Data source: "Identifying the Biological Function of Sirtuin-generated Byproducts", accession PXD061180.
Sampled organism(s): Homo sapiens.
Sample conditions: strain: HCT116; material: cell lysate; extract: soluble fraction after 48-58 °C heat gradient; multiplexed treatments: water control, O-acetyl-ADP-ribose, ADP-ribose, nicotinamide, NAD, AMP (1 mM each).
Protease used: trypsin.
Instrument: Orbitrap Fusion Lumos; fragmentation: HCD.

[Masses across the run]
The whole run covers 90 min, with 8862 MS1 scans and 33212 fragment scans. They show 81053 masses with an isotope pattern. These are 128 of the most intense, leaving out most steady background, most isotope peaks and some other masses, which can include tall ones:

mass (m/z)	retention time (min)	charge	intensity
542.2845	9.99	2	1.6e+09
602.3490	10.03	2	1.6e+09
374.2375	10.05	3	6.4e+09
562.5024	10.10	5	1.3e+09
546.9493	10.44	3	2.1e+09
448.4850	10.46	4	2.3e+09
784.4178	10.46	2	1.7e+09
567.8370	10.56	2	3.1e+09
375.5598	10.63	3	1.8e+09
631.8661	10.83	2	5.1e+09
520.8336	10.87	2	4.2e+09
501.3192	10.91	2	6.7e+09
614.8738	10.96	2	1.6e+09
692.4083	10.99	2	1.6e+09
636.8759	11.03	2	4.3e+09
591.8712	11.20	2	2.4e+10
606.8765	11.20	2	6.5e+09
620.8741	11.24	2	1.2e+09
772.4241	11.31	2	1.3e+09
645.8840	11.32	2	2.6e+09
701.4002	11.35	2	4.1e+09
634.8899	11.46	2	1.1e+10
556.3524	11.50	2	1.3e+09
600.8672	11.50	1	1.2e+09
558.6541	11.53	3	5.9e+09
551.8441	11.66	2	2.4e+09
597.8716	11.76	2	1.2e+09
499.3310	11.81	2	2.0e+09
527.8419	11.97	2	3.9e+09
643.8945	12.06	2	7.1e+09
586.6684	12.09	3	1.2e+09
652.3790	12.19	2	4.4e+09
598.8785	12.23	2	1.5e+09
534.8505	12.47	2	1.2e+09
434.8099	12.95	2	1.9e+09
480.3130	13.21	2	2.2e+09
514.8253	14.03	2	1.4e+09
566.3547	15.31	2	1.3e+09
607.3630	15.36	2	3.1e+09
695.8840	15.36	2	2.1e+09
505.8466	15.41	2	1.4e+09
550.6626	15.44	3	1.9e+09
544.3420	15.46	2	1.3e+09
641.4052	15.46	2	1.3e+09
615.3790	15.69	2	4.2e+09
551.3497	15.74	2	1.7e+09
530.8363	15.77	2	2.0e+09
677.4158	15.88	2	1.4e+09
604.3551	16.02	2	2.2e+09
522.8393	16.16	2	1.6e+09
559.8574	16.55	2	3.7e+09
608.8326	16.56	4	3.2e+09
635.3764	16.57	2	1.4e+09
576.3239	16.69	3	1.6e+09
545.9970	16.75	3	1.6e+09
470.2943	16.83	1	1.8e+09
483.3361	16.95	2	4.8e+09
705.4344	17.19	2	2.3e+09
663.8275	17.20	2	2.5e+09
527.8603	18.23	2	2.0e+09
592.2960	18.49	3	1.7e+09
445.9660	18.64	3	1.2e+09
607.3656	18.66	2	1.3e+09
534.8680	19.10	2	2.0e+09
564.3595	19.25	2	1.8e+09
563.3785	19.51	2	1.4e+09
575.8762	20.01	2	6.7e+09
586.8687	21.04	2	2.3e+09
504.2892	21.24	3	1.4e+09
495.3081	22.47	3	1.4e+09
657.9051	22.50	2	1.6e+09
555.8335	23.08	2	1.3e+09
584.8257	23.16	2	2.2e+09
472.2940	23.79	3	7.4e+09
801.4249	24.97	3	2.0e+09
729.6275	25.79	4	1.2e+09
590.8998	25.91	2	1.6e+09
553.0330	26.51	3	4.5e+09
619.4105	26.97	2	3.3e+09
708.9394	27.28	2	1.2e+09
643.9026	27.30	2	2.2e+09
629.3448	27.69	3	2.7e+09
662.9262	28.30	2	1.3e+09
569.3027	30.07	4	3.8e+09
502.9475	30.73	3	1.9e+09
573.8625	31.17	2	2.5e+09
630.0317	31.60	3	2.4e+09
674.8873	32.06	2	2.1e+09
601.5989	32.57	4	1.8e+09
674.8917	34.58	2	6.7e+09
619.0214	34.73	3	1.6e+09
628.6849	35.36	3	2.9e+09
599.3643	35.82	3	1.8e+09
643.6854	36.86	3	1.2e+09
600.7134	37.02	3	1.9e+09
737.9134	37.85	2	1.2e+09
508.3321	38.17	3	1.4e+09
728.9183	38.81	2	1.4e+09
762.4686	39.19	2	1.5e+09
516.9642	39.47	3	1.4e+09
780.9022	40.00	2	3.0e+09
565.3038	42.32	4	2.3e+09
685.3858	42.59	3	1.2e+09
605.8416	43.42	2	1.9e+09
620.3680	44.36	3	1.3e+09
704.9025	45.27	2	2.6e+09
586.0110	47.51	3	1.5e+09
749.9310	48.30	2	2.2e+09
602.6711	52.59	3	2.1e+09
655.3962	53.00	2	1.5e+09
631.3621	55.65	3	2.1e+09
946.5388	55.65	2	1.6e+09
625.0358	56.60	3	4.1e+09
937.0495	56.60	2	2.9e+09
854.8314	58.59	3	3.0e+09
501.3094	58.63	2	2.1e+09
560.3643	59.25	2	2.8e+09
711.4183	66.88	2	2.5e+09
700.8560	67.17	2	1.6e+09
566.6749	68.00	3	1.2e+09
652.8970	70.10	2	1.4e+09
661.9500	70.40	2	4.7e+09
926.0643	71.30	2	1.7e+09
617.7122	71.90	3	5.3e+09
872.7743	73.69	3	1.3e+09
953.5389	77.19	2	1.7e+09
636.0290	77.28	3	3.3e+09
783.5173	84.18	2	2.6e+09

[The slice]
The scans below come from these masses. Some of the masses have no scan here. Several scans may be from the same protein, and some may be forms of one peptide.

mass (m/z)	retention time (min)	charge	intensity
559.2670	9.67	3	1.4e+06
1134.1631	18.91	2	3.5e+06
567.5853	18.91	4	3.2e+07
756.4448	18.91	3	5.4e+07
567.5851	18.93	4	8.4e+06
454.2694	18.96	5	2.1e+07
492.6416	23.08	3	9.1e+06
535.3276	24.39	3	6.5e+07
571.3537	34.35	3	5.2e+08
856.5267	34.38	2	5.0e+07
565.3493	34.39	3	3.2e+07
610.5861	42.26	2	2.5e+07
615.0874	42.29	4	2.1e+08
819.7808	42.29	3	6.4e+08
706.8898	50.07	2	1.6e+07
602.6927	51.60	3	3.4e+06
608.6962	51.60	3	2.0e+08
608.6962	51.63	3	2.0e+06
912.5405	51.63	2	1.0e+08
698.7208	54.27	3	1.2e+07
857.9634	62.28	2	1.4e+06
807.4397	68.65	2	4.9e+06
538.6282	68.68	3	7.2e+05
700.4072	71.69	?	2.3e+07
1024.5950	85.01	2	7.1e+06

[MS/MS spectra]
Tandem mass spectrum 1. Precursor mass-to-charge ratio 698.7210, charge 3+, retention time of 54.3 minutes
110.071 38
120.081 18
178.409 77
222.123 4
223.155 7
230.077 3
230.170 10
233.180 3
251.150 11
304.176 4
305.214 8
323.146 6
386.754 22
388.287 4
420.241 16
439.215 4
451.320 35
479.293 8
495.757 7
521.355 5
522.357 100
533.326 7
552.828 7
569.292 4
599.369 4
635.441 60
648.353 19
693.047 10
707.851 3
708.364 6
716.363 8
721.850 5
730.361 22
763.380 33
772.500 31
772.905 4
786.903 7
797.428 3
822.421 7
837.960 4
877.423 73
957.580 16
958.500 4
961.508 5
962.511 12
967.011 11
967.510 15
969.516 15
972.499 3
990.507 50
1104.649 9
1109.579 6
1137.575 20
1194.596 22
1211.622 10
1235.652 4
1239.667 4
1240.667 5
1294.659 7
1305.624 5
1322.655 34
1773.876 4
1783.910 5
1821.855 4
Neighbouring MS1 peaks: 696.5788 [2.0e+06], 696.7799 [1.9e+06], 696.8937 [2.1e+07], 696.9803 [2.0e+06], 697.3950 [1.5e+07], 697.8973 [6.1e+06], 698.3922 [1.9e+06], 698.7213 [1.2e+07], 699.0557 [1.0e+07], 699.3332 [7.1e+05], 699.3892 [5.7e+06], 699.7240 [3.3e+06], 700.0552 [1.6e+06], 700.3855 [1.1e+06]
Proposed peptide: [TMTpro]-DLDDNLFGQHLAK[TMTpro]
Est. probability: 0.99
Protein: Torsin-1A (TOR1A, O14656)
What each peak is: 522.357 -> y2, 877.423 -> b5, 635.441 -> y3, 990.507 -> b6, 110.071 -> imm H, 451.320 -> y1, 1322.655 -> b9, 763.380 -> b4, 772.500 -> y4, 386.754 -> y4 2+, 730.361 -> b10 2+, 1194.596 -> b8, 1137.575 -> b7, 648.353 -> b3, 120.081 -> imm F, 957.580 -> y6, 420.241 -> b1, 962.511 -> a6, 251.150 -> int(HL), 693.047 -> precursor-NH3 3+, 1104.649 -> y7, 305.214 -> cleaved tag, 479.293 -> y6 2+, 223.155 -> int(HL-CO), 533.326 -> b2, 786.903 -> b11 2+, 822.421 -> b12 2+, 1294.659 -> a9, 552.828 -> y7 2+, 323.146 -> int(GQH), 1109.579 -> a7, 721.850 -> b10-NH3 2+, 1305.624 -> b9-NH3, 837.960 -> y12 2+, 772.905 -> y11-NH3 2+, 972.499 -> b6-H2O, 230.077 -> int(DN)

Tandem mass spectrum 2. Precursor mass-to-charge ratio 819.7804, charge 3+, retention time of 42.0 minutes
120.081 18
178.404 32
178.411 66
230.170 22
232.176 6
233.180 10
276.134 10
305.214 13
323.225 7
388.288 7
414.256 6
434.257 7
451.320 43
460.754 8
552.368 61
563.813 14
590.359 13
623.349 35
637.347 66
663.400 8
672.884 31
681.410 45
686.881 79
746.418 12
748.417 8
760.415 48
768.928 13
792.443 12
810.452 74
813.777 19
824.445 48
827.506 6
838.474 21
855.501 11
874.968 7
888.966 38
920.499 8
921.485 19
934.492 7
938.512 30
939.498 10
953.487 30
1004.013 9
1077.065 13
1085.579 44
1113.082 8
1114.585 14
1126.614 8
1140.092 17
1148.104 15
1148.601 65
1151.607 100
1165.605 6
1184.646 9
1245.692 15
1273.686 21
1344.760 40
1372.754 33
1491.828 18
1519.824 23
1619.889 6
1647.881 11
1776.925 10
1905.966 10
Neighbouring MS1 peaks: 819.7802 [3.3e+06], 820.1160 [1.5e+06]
Proposed peptide: [TMTpro]-ERPPAPSSFVFQEETK[TMTpro]
Est. probability: 0.99
Protein: A-kinase anchor protein 12 (AKAP12, Q02952)
What each peak is: 686.881 -> b10 2+, 810.452 -> y4, 637.347 -> b9 2+, 552.368 -> y2, 824.445 -> b12 2+, 760.415 -> b11 2+, 681.410 -> y3, 1085.579 -> y6, 451.320 -> y1, 1344.760 -> a10, 888.966 -> b13 2+, 1372.754 -> b10, 938.512 -> y5, 953.487 -> b14 2+, 1519.824 -> b11, 1273.686 -> b9, 838.474 -> b5-NH3, 813.777 -> precursor-H2O 3+, 921.485 -> y5-NH3, 120.081 -> imm F, 1491.828 -> a11, 1245.692 -> a9, 563.813 -> b8 2+, 305.214 -> cleaved tag, 590.359 -> b2, 792.443 -> y4-H2O, 1647.881 -> b12, 855.501 -> b5, 1905.966 -> b14, 1776.925 -> b13, 276.134 -> int(FQ), 1184.646 -> y7, 1004.013 -> b15 2+, 1126.614 -> b8, 920.499 -> y5-H2O, 663.400 -> y3-H2O, 460.754 -> y5-H2O 2+, 934.492 -> y14 2+, 434.257 -> b1, 1619.889 -> a12, 827.506 -> a5

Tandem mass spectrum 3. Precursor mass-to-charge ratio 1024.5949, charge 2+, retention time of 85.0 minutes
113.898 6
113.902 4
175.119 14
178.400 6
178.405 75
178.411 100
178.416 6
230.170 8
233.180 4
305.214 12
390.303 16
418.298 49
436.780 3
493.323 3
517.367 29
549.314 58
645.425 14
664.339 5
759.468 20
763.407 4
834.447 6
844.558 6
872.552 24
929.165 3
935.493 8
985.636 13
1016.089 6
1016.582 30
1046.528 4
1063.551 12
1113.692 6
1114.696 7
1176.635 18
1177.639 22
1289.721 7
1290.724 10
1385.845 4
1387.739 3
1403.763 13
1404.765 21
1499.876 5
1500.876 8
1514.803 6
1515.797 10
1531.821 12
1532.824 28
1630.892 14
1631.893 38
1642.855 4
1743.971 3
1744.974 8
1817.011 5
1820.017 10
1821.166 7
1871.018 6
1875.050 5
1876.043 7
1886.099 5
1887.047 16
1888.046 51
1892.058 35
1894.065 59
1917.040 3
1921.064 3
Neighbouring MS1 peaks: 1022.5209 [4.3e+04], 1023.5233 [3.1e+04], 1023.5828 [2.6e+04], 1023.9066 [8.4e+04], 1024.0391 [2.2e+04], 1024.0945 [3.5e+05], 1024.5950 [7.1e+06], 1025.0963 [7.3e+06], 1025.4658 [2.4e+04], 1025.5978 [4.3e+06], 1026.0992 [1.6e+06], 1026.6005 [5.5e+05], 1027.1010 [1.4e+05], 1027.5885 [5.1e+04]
Proposed peptide: [TMTpro]-LVQNIIQTAVDQFVR
Est. probability: 0.99
Protein: A-kinase anchor protein 12 (AKAP12, Q02952)
What each peak is: 549.314 -> y4, 418.298 -> b1, 517.367 -> b2, 872.552 -> b5, 1177.639 -> y10 isotope, 1404.765 -> y12 isotope, 759.468 -> b4, 1176.635 -> y10, 390.303 -> a1, 175.119 -> y1, 645.425 -> b3, 1630.892 -> y14, 1403.763 -> y12, 985.636 -> b6, 1063.551 -> y9, 1531.821 -> y13, 305.214 -> cleaved tag, 1290.724 -> y11 isotope, 1515.797 -> y13-NH3 isotope, 1500.876 -> b11 isotope, 935.493 -> y8, 1289.721 -> y11, 1114.696 -> b7 isotope, 1016.089 -> precursor-NH3 2+, 834.447 -> y7, 1514.803 -> y13-NH3, 844.558 -> a5, 1113.692 -> b7, 664.339 -> y5, 1499.876 -> b11, 1046.528 -> y9-NH3, 763.407 -> y6

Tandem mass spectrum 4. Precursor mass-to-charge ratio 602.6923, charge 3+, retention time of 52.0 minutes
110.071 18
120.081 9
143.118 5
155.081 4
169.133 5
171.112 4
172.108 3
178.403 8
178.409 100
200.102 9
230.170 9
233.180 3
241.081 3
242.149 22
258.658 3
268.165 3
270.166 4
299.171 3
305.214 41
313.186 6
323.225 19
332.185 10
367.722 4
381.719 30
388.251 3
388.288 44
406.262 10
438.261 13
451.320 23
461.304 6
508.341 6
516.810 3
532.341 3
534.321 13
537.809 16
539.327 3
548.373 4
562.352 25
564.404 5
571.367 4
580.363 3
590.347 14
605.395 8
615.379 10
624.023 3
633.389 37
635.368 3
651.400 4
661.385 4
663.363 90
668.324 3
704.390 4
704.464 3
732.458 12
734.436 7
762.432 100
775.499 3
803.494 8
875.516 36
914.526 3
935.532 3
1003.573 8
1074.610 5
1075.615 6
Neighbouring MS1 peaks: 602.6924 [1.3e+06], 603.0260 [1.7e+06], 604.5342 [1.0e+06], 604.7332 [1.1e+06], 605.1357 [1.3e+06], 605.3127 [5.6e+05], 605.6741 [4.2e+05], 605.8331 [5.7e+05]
Proposed peptide: unassigned

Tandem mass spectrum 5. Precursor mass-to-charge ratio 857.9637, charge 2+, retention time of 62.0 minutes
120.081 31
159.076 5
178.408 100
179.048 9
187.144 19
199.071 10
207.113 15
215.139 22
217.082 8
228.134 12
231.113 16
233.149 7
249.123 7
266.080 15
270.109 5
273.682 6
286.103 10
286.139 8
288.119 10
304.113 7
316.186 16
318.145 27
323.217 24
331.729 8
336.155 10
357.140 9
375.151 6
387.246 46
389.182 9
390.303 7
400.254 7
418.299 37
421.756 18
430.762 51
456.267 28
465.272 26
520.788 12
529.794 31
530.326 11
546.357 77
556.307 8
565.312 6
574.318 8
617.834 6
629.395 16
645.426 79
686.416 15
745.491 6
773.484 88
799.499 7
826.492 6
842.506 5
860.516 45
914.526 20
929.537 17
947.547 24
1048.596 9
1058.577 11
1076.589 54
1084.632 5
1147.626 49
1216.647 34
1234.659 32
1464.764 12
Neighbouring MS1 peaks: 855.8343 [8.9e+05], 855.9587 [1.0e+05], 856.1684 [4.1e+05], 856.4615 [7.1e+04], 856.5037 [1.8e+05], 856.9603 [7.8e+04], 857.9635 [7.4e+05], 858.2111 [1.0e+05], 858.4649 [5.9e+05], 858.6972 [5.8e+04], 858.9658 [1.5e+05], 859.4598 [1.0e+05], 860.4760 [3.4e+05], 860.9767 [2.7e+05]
Proposed peptide: [TMTpro]-IQVQSSEASFTLT
Est. probability: 0.99
Protein: A-kinase anchor protein 12 (AKAP12, Q02952)
What each peak is: 773.484 -> b4, 645.426 -> b3, 546.357 -> b2, 1076.589 -> b7, 1147.626 -> b8, 860.516 -> b5, 418.299 -> b1, 1216.647 -> b9-H2O, 1234.659 -> b9, 120.081 -> imm F, 318.145 -> int(SFT-H2O), 947.547 -> b6, 215.139 -> y2-H2O, 929.537 -> b6-H2O, 316.186 -> y3-H2O, 231.113 -> int(FT-H2O), 1464.764 -> b11-H2O, 228.134 -> int(QV), 1058.577 -> b7-H2O, 336.155 -> int(SFT), 286.103 -> int(SSE-H2O), 199.071 -> int(SE-H2O), 288.119 -> int(SEA), 1048.596 -> a7, 217.082 -> int(SE), 233.149 -> y2, 390.303 -> a1, 304.113 -> int(SSE), 249.123 -> int(FT), 375.151 -> int(SSEA), 745.491 -> a4, 159.076 -> int(AS), 842.506 -> b5-H2O, 270.109 -> int(SEA-H2O)

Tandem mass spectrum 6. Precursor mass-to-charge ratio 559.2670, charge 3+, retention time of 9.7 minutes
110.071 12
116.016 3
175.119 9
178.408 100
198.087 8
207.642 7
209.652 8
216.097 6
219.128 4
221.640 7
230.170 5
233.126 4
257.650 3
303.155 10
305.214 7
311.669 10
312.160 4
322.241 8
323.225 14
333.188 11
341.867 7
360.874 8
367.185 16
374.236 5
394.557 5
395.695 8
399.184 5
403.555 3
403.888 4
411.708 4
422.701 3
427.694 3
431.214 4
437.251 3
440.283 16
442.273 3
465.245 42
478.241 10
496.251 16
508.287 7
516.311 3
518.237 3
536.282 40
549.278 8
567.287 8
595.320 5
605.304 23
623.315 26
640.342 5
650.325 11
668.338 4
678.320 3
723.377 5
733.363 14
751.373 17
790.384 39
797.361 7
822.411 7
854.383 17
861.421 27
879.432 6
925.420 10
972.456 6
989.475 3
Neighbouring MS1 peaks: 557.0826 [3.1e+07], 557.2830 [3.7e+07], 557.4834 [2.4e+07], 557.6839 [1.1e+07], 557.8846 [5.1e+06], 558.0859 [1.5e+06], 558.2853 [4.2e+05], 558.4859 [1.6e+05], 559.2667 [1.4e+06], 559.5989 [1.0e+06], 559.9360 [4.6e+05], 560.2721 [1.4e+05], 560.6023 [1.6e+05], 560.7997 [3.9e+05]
Proposed peptide: not identified

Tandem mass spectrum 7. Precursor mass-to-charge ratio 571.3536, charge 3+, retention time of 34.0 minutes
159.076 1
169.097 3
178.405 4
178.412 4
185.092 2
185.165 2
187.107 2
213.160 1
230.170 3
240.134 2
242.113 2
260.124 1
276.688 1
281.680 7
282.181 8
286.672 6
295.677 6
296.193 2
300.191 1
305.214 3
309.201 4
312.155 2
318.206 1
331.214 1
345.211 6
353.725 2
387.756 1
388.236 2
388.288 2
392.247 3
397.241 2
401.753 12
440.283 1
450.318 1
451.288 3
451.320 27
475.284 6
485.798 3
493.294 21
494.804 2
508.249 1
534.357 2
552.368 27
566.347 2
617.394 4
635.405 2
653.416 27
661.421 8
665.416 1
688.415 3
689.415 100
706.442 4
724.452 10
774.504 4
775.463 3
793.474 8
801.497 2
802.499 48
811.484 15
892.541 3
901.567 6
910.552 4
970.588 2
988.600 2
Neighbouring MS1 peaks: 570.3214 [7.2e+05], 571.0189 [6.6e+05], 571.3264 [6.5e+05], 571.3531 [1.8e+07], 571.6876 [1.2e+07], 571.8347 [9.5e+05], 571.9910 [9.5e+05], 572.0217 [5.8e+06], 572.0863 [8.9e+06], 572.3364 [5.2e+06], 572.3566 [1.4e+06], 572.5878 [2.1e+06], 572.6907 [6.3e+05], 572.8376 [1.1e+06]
Proposed peptide: [TMTpro]-STPVIVSATTK[TMTpro]
Est. probability: 0.99
Protein: A-kinase anchor protein 12 (AKAP12, Q02952)
What each peak is: 689.415 -> b4, 802.499 -> b5, 653.416 -> y3, 451.320 -> y1, 552.368 -> y2, 493.294 -> b2, 811.484 -> y5, 724.452 -> y4, 793.474 -> y5-H2O, 282.181 -> int(IVS-H2O), 661.421 -> a4, 901.567 -> b6, 475.284 -> b2-H2O, 910.552 -> y6, 706.442 -> y4-H2O, 774.504 -> a5, 892.541 -> y6-H2O, 392.247 -> b1, 305.214 -> cleaved tag, 169.097 -> int(VS-H2O), 397.241 -> y5-H2O 2+, 185.165 -> int(VI-CO), 353.725 -> y4-H2O 2+, 970.588 -> b7-H2O, 635.405 -> y3-H2O, 187.107 -> int(VS), 988.600 -> b7, 534.357 -> y2-H2O, 242.113 -> int(SAT-H2O), 260.124 -> int(SAT), 300.191 -> int(IVS), 213.160 -> int(VI), 159.076 -> int(SA), 276.688 -> y2 2+, 318.206 -> y3-H2O 2+

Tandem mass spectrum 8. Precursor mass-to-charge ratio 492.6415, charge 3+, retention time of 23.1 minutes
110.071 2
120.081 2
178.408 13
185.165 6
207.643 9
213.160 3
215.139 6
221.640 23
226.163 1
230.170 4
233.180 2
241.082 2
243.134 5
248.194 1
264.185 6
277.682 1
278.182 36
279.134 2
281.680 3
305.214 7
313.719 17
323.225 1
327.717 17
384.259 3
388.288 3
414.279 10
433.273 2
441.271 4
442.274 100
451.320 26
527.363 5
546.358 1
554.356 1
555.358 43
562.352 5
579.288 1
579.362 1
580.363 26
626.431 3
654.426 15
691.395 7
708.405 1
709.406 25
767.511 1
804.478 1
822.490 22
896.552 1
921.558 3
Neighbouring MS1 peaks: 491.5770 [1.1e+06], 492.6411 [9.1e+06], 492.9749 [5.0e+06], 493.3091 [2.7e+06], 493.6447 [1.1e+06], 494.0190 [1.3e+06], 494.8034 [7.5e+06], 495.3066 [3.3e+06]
Proposed peptide: [TMTpro]-HLVLEEK[TMTpro]
Est. probability: 0.99
Protein: A-kinase anchor protein 12 (AKAP12, Q02952)
What each peak is: 442.274 -> b1, 555.358 -> b2, 278.182 -> b2 2+, 451.320 -> y1, 580.363 -> y2, 709.406 -> y3, 221.640 -> b1 2+, 822.490 -> y4, 327.717 -> b3 2+, 654.426 -> b3, 414.279 -> a1, 691.395 -> y3-H2O, 305.214 -> cleaved tag, 185.165 -> int(LV-CO), 215.139 -> int(LE-CO), 243.134 -> int(LE), 562.352 -> y2-H2O, 527.363 -> a2, 281.680 -> y2-H2O 2+, 626.431 -> a3, 384.259 -> b4 2+, 921.558 -> y5, 213.160 -> int(LV), 110.071 -> imm H, 767.511 -> b4, 226.163 -> y1 2+, 804.478 -> y4-H2O, 896.552 -> b5

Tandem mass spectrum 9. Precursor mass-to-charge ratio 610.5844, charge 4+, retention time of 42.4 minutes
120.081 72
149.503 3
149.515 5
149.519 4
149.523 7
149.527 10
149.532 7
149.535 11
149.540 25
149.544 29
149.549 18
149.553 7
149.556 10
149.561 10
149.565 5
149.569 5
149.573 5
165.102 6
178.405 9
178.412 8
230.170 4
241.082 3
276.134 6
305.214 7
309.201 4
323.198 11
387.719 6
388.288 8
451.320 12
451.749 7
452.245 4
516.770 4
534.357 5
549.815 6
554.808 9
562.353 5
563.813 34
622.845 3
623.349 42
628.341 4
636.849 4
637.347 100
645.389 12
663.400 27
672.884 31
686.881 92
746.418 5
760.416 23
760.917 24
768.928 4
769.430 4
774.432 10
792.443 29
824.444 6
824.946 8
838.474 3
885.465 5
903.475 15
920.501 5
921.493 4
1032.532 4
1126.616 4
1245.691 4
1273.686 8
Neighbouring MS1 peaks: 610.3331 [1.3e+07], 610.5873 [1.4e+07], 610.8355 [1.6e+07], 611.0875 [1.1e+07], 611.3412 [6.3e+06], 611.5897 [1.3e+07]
Against scan 2, this peptide measures about 18.01 Da lighter. Recurring here: that scan's b8, b8 2+, b9, b9 2+, b10 2+, b11 2+, b12 2+ and y1. Moved by the same mass: scan 2's y2 to 534.357, y3 to 663.400, y4 to 792.443, y5 to 920.501.
Proposed peptide: [TMTpro]-ERPPAPSSFVFQEET[Dehydrated]K[TMTpro]
Est. probability: 0.85
Alternatives: [TMTpro]-ERPPAPSSFVFQEE[Dehydrated]TK[TMTpro] (confidence 0.05)
The doubt is over which residue is modified.
Protein: A-kinase anchor protein 12 (AKAP12, Q02952)
What each peak is for the first candidate: 637.347 -> b9 2+, 686.881 -> b10 2+, 120.081 -> imm F, 563.813 -> b8 2+, 792.443 -> y4, 663.400 -> y3, 760.917 -> b11 2+ isotope, 760.416 -> b11 2+, 903.475 -> y5-NH3, 645.389 -> y3-H2O, 451.320 -> y1, 323.198 -> y3-H2O 2+, 774.432 -> y4-H2O, 554.808 -> b8-H2O 2+, 1273.686 -> b9, 824.946 -> b12 2+ isotope, 451.749 -> y5-H2O 2+, 305.214 -> cleaved tag, 276.134 -> int(FQ), 824.444 -> b12 2+, 387.719 -> y4-H2O 2+, 920.501 -> y5, 534.357 -> y2, 1245.691 -> a9, 628.341 -> b9-H2O 2+, 1126.616 -> b8, 452.245 -> y5-NH3 2+, 838.474 -> b5-NH3

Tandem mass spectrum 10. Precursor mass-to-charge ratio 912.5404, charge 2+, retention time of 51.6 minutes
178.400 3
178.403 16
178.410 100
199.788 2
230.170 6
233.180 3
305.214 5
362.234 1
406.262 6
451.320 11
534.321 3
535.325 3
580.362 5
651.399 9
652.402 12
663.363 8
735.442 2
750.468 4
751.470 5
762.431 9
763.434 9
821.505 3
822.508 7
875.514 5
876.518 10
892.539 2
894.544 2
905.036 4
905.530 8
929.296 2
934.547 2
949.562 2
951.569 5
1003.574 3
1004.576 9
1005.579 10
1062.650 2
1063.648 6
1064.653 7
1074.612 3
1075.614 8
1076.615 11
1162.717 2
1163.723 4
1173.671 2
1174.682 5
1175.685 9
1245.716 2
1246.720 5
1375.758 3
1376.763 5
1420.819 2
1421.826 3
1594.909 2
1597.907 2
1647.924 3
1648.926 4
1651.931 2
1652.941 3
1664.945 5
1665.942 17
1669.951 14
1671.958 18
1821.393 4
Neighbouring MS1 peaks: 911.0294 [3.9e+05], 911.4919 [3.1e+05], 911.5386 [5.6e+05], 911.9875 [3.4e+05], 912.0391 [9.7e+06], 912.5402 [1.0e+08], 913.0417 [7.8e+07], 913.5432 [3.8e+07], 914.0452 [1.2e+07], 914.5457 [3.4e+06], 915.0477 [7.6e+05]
Proposed peptide: [TMTpro]-TQEVLQAVAEK[TMTpro]
Est. probability: 0.99
Protein: A-kinase anchor protein 12 (AKAP12, Q02952)
What each peak is: 451.320 -> y1, 651.399 -> y3, 762.431 -> b4, 663.363 -> b3, 406.262 -> b1, 305.214 -> cleaved tag, 875.514 -> b5, 580.362 -> y2, 750.468 -> y4, 1003.574 -> b6, 1074.612 -> b7, 821.505 -> y5, 534.321 -> b2, 949.562 -> y6, 1062.650 -> y7, 1173.671 -> b8

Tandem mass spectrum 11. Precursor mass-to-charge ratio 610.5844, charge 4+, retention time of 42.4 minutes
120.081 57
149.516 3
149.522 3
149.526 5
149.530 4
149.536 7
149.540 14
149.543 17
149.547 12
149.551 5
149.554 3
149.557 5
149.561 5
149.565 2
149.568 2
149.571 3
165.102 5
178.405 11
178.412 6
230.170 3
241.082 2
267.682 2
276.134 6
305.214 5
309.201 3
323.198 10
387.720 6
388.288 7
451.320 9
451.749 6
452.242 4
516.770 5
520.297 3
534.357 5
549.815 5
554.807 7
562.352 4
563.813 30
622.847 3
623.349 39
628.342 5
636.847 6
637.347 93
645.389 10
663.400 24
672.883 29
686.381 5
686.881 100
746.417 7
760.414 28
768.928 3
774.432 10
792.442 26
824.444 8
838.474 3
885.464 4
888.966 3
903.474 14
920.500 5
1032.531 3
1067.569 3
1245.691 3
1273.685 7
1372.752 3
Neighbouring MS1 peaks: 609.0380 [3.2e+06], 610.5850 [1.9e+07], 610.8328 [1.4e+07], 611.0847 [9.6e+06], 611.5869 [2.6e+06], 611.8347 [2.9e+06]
Same precursor as scan 9 and at about the same time. Recurring here: that scan's b10 2+, b11 2+, b12 2+, y1, y2, y3, y4 and y5.
Proposed peptide: [TMTpro]-ERPPAPSSFVFQEET[Dehydrated]K[TMTpro]
Est. probability: 0.90
Protein: A-kinase anchor protein 12 (AKAP12, Q02952)
What each peak is: 686.881 -> b10 2+, 637.347 -> b9 2+, 120.081 -> imm F, 563.813 -> b8 2+, 760.414 -> b11 2+, 792.442 -> y4, 663.400 -> y3, 903.474 -> y5-NH3, 323.198 -> y3-H2O 2+, 645.389 -> y3-H2O, 774.432 -> y4-H2O, 451.320 -> y1, 824.444 -> b12 2+, 1273.685 -> b9, 554.807 -> b8-H2O 2+, 451.749 -> y5-H2O 2+, 387.720 -> y4-H2O 2+, 276.134 -> int(FQ), 305.214 -> cleaved tag, 920.500 -> y5, 534.357 -> y2, 628.342 -> b9-H2O 2+, 452.242 -> y5-NH3 2+, 1372.752 -> b10, 1245.691 -> a9, 1067.569 -> y6, 838.474 -> b5-NH3, 888.966 -> b13 2+, 520.297 -> b7 2+, 267.682 -> y2 2+

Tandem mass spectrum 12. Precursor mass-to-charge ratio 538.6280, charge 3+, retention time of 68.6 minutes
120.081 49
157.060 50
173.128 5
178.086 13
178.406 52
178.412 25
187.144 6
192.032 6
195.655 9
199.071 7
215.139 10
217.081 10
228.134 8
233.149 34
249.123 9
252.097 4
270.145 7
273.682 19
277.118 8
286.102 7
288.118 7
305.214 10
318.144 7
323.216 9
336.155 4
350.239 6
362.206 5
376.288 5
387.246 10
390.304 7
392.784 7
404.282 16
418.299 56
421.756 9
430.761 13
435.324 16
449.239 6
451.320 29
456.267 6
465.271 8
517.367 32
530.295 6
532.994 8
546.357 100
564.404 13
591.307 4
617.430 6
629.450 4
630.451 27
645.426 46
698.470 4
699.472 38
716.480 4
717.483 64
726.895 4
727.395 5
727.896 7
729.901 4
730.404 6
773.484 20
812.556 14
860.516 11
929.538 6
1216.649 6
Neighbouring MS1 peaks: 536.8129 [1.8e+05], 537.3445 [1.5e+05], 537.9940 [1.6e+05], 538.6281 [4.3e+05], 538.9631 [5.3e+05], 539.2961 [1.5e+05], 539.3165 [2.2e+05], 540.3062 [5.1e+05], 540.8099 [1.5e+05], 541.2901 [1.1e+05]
Compared with scan 5, the neutral mass is about 101.05 Da lighter. Recurring here: that scan's b1, b2, b3, b4 and b5.
Proposed peptide: [TMTpro]-IQVQSSEASFTL
Est. probability: 0.99
Protein: A-kinase anchor protein 12 (AKAP12, Q02952)
What each peak is: 546.357 -> b2, 418.299 -> b1, 120.081 -> imm F, 645.426 -> b3, 233.149 -> y2, 773.484 -> b4, 860.516 -> b5, 305.214 -> cleaved tag, 215.139 -> y2-H2O, 318.144 -> int(SFT-H2O), 390.304 -> a1, 288.118 -> int(SEA), 929.538 -> b6-H2O, 449.239 -> y4-H2O, 1216.649 -> b9-H2O, 617.430 -> a3, 362.206 -> y3-H2O, 336.155 -> int(SFT)

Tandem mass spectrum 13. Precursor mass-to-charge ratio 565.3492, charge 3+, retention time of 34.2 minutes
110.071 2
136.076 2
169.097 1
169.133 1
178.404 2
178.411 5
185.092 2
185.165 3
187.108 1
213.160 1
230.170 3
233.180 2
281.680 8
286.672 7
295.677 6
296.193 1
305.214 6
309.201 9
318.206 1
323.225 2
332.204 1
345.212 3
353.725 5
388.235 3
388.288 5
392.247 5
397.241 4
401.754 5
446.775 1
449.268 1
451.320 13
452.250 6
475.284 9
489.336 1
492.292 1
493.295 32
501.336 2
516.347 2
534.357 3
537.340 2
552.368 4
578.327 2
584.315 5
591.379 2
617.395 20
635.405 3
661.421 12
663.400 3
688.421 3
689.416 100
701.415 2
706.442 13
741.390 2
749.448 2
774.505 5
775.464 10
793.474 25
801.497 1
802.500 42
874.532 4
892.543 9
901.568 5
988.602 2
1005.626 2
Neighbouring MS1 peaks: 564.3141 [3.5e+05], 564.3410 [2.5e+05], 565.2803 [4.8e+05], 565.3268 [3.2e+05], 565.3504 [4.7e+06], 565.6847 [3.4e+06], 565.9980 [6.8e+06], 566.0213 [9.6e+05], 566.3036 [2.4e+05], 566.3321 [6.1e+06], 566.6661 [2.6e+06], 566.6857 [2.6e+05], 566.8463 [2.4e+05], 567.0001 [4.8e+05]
Against scan 7, this peptide measures about 18.01 Da lighter. The peaks in common include that scan's b1, b2, b4, b5, b6, b7, y1 and y2. Shifted by that mass: that scan's y3 to 635.405, y4 to 706.442, y5 to 793.474, y6 to 892.543.
Proposed peptide: [TMTpro]-STPVIVSAT[Dehydrated]TK[TMTpro]
Est. probability: 0.65
Alternatives: [TMTpro]-STPVIVSATT[Dehydrated]K[TMTpro] (confidence 0.25)
The doubt is over which residue is modified.
Protein: A-kinase anchor protein 12 (AKAP12, Q02952)
What each peak is for the first candidate: 689.416 -> b4, 802.500 -> b5, 493.295 -> b2, 793.474 -> y5, 617.395 -> y3-H2O, 451.320 -> y1, 706.442 -> y4, 661.421 -> a4, 775.464 -> y5-H2O, 309.201 -> y3-H2O 2+, 892.543 -> y6, 475.284 -> b2-H2O, 305.214 -> cleaved tag, 353.725 -> y4 2+, 774.505 -> a5, 392.247 -> b1, 901.568 -> b6, 874.532 -> y6-H2O, 552.368 -> y2, 397.241 -> y5 2+, 635.405 -> y3, 345.212 -> y4-NH3 2+, 534.357 -> y2-H2O, 388.235 -> y5-H2O 2+, 185.165 -> int(VI-CO), 988.602 -> b7, 1005.626 -> y7, 185.092 -> int(T[Dehydrated]T), 187.108 -> int(VS), 213.160 -> int(VI), 318.206 -> y3 2+, 169.097 -> int(VS-H2O), 446.775 -> y6 2+

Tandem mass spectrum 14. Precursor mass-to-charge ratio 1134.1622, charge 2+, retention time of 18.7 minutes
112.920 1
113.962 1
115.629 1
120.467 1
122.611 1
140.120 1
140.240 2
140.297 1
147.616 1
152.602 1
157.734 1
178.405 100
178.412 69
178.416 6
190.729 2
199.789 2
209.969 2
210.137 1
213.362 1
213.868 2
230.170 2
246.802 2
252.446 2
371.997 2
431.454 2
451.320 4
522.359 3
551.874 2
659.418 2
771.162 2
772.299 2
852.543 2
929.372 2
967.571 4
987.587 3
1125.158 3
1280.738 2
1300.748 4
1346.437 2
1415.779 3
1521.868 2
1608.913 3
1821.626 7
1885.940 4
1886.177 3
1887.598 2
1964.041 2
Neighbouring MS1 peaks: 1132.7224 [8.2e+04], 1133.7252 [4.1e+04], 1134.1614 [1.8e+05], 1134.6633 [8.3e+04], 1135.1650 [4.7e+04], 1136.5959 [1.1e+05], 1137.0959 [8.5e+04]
Proposed peptide: [TMTpro]-K[TMTpro]DDALELQSHAK[TMTpro]
Est. probability: 0.90
Protein: A-kinase anchor protein 12 (AKAP12, Q02952)
What each peak is: 967.571 -> b3, 451.320 -> y1, 1300.748 -> y9, 522.359 -> y2, 1608.913 -> b9, 1125.158 -> precursor-H2O 2+, 1415.779 -> y10, 987.587 -> y6, 659.418 -> y3, 852.543 -> b2, 1521.868 -> b8, 1280.738 -> b6

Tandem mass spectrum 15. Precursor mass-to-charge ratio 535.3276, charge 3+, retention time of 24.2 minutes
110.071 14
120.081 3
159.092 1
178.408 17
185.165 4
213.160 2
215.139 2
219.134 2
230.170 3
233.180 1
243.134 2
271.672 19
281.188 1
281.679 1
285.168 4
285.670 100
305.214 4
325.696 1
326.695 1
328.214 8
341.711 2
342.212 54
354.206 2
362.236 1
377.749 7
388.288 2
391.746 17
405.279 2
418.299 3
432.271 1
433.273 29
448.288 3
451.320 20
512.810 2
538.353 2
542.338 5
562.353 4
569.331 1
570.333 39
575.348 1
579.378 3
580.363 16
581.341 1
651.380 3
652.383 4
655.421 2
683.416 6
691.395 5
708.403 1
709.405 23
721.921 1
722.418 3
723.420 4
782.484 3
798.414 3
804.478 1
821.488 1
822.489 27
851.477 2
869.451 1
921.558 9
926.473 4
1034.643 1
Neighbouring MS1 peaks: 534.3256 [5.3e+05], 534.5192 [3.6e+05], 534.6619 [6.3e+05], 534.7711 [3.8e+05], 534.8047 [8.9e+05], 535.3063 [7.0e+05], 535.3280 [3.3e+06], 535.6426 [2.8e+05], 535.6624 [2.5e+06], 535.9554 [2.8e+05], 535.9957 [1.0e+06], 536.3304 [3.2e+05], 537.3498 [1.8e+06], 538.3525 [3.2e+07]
Against scan 8, the neutral mass is about 128.06 Da heavier. Recurring here: scan 8's y1, y2, y3, y4 and y5. Shifted by that mass, divided by the ion's charge: that scan's b1 to 570.333 (b3 here), b1 2+ to 285.670 (b3 2+ here), b2 to 683.416 (b4 here), b2 2+ to 342.212 (b4 2+ here), b3 to 782.484 (b5 here).
Proposed peptide: [TMTpro]-GAHLVLEEK[TMTpro]
Est. probability: 0.99
Protein: A-kinase anchor protein 12 (AKAP12, Q02952)
What each peak is: 285.670 -> b3 2+, 342.212 -> b4 2+, 570.333 -> b3, 433.273 -> b2, 822.489 -> y4, 709.405 -> y3, 451.320 -> y1, 391.746 -> b5 2+, 580.363 -> y2, 110.071 -> imm H, 921.558 -> y5, 683.416 -> b4, 542.338 -> a3, 691.395 -> y3-H2O, 562.353 -> y2-H2O, 185.165 -> int(LV-CO), 305.214 -> cleaved tag, 782.484 -> b5, 448.288 -> b6 2+, 213.160 -> int(LV), 405.279 -> a2, 512.810 -> b7 2+, 243.134 -> int(LE), 655.421 -> a4, 215.139 -> int(LE-CO), 281.679 -> y2-H2O 2+, 804.478 -> y4-H2O, 362.236 -> b1, 1034.643 -> y6

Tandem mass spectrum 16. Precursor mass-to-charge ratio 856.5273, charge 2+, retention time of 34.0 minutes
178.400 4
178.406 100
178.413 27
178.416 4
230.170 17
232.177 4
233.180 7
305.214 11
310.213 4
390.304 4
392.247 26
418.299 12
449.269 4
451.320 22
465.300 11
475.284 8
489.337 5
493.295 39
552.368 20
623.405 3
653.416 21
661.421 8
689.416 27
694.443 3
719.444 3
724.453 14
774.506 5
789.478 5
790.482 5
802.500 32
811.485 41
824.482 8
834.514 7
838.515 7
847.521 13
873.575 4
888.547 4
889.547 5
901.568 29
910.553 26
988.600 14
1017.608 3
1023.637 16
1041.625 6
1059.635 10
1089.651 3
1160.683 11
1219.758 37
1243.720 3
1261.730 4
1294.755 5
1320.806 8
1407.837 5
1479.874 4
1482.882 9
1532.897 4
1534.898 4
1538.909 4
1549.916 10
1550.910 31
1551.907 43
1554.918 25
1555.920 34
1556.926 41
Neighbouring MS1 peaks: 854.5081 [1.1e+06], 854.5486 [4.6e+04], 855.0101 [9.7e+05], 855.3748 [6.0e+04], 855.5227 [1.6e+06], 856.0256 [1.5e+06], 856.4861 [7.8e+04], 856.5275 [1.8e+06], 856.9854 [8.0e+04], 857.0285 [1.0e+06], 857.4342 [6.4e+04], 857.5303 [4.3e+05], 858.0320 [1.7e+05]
Same neutral mass as scan 7, at another charge and at about the same time. Shared peaks include that scan's b6, b7, y1, y2, y3, y4, y5 and y6.
Proposed peptide: [TMTpro]-STPVIVSATTK[TMTpro]
Est. probability: 0.99
Protein: A-kinase anchor protein 12 (AKAP12, Q02952)
What each peak is: 811.485 -> y5, 493.295 -> b2, 1219.758 -> y9, 802.500 -> b5, 901.568 -> b6, 689.416 -> b4, 910.553 -> y6, 392.247 -> b1, 451.320 -> y1, 653.416 -> y3, 552.368 -> y2, 1023.637 -> y7, 724.453 -> y4, 988.600 -> b7, 847.521 -> precursor-H2O 2+, 1160.683 -> b9, 305.214 -> cleaved tag, 465.300 -> a2, 1059.635 -> b8, 661.421 -> a4, 1320.806 -> y10, 475.284 -> b2-H2O, 1041.625 -> b8-H2O, 774.506 -> a5, 310.213 -> int(PVI), 1261.730 -> b10, 873.575 -> a6, 1243.720 -> b10-H2O

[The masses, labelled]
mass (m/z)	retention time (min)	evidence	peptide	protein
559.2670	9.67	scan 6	not assigned	-
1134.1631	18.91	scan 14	[TMTpro]-K[TMTpro]DDALELQSHAK[TMTpro]	AKAP12
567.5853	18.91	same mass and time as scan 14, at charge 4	[TMTpro]-K[TMTpro]DDALELQSHAK[TMTpro]	AKAP12
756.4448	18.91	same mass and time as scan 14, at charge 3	[TMTpro]-K[TMTpro]DDALELQSHAK[TMTpro]	AKAP12
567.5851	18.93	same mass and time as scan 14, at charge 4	[TMTpro]-K[TMTpro]DDALELQSHAK[TMTpro]	AKAP12
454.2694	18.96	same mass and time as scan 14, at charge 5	[TMTpro]-K[TMTpro]DDALELQSHAK[TMTpro]	AKAP12
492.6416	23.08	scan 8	[TMTpro]-HLVLEEK[TMTpro]	AKAP12
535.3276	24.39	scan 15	[TMTpro]-GAHLVLEEK[TMTpro]	AKAP12
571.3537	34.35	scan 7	[TMTpro]-STPVIVSATTK[TMTpro]	AKAP12
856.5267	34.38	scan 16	[TMTpro]-STPVIVSATTK[TMTpro]	AKAP12
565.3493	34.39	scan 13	[TMTpro]-STPVIVSAT[Dehydrated]TK[TMTpro] (site uncertain)	AKAP12
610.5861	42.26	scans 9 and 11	[TMTpro]-ERPPAPSSFVFQEET[Dehydrated]K[TMTpro]	AKAP12
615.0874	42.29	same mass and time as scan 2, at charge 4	[TMTpro]-ERPPAPSSFVFQEETK[TMTpro]	AKAP12
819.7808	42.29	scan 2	[TMTpro]-ERPPAPSSFVFQEETK[TMTpro]	AKAP12
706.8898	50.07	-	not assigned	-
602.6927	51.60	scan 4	not assigned	-
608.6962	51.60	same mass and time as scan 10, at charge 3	[TMTpro]-TQEVLQAVAEK[TMTpro]	AKAP12
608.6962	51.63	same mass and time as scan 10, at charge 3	[TMTpro]-TQEVLQAVAEK[TMTpro]	AKAP12
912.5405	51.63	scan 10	[TMTpro]-TQEVLQAVAEK[TMTpro]	AKAP12
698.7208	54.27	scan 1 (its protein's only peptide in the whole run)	[TMTpro]-DLDDNLFGQHLAK[TMTpro]	TOR1A (rests on one peptide)
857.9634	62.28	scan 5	[TMTpro]-IQVQSSEASFTLT	AKAP12
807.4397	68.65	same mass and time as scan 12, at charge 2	[TMTpro]-IQVQSSEASFTL	AKAP12
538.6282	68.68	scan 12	[TMTpro]-IQVQSSEASFTL	AKAP12
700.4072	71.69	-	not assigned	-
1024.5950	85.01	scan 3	[TMTpro]-LVQNIIQTAVDQFVR	AKAP12

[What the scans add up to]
- Scans 2, 3, 5, 7, 8, 9, 10, 11, 12, 13, 14, 15 and 16: 9 peptides of A-kinase anchor protein 12 (AKAP12, Q02952). These scans cover residues 1039-1049, 1219-1234, 1316-1327, 1410-1422, 1448-1456, 1483-1493 and 1549-1563 of its 1782 residues.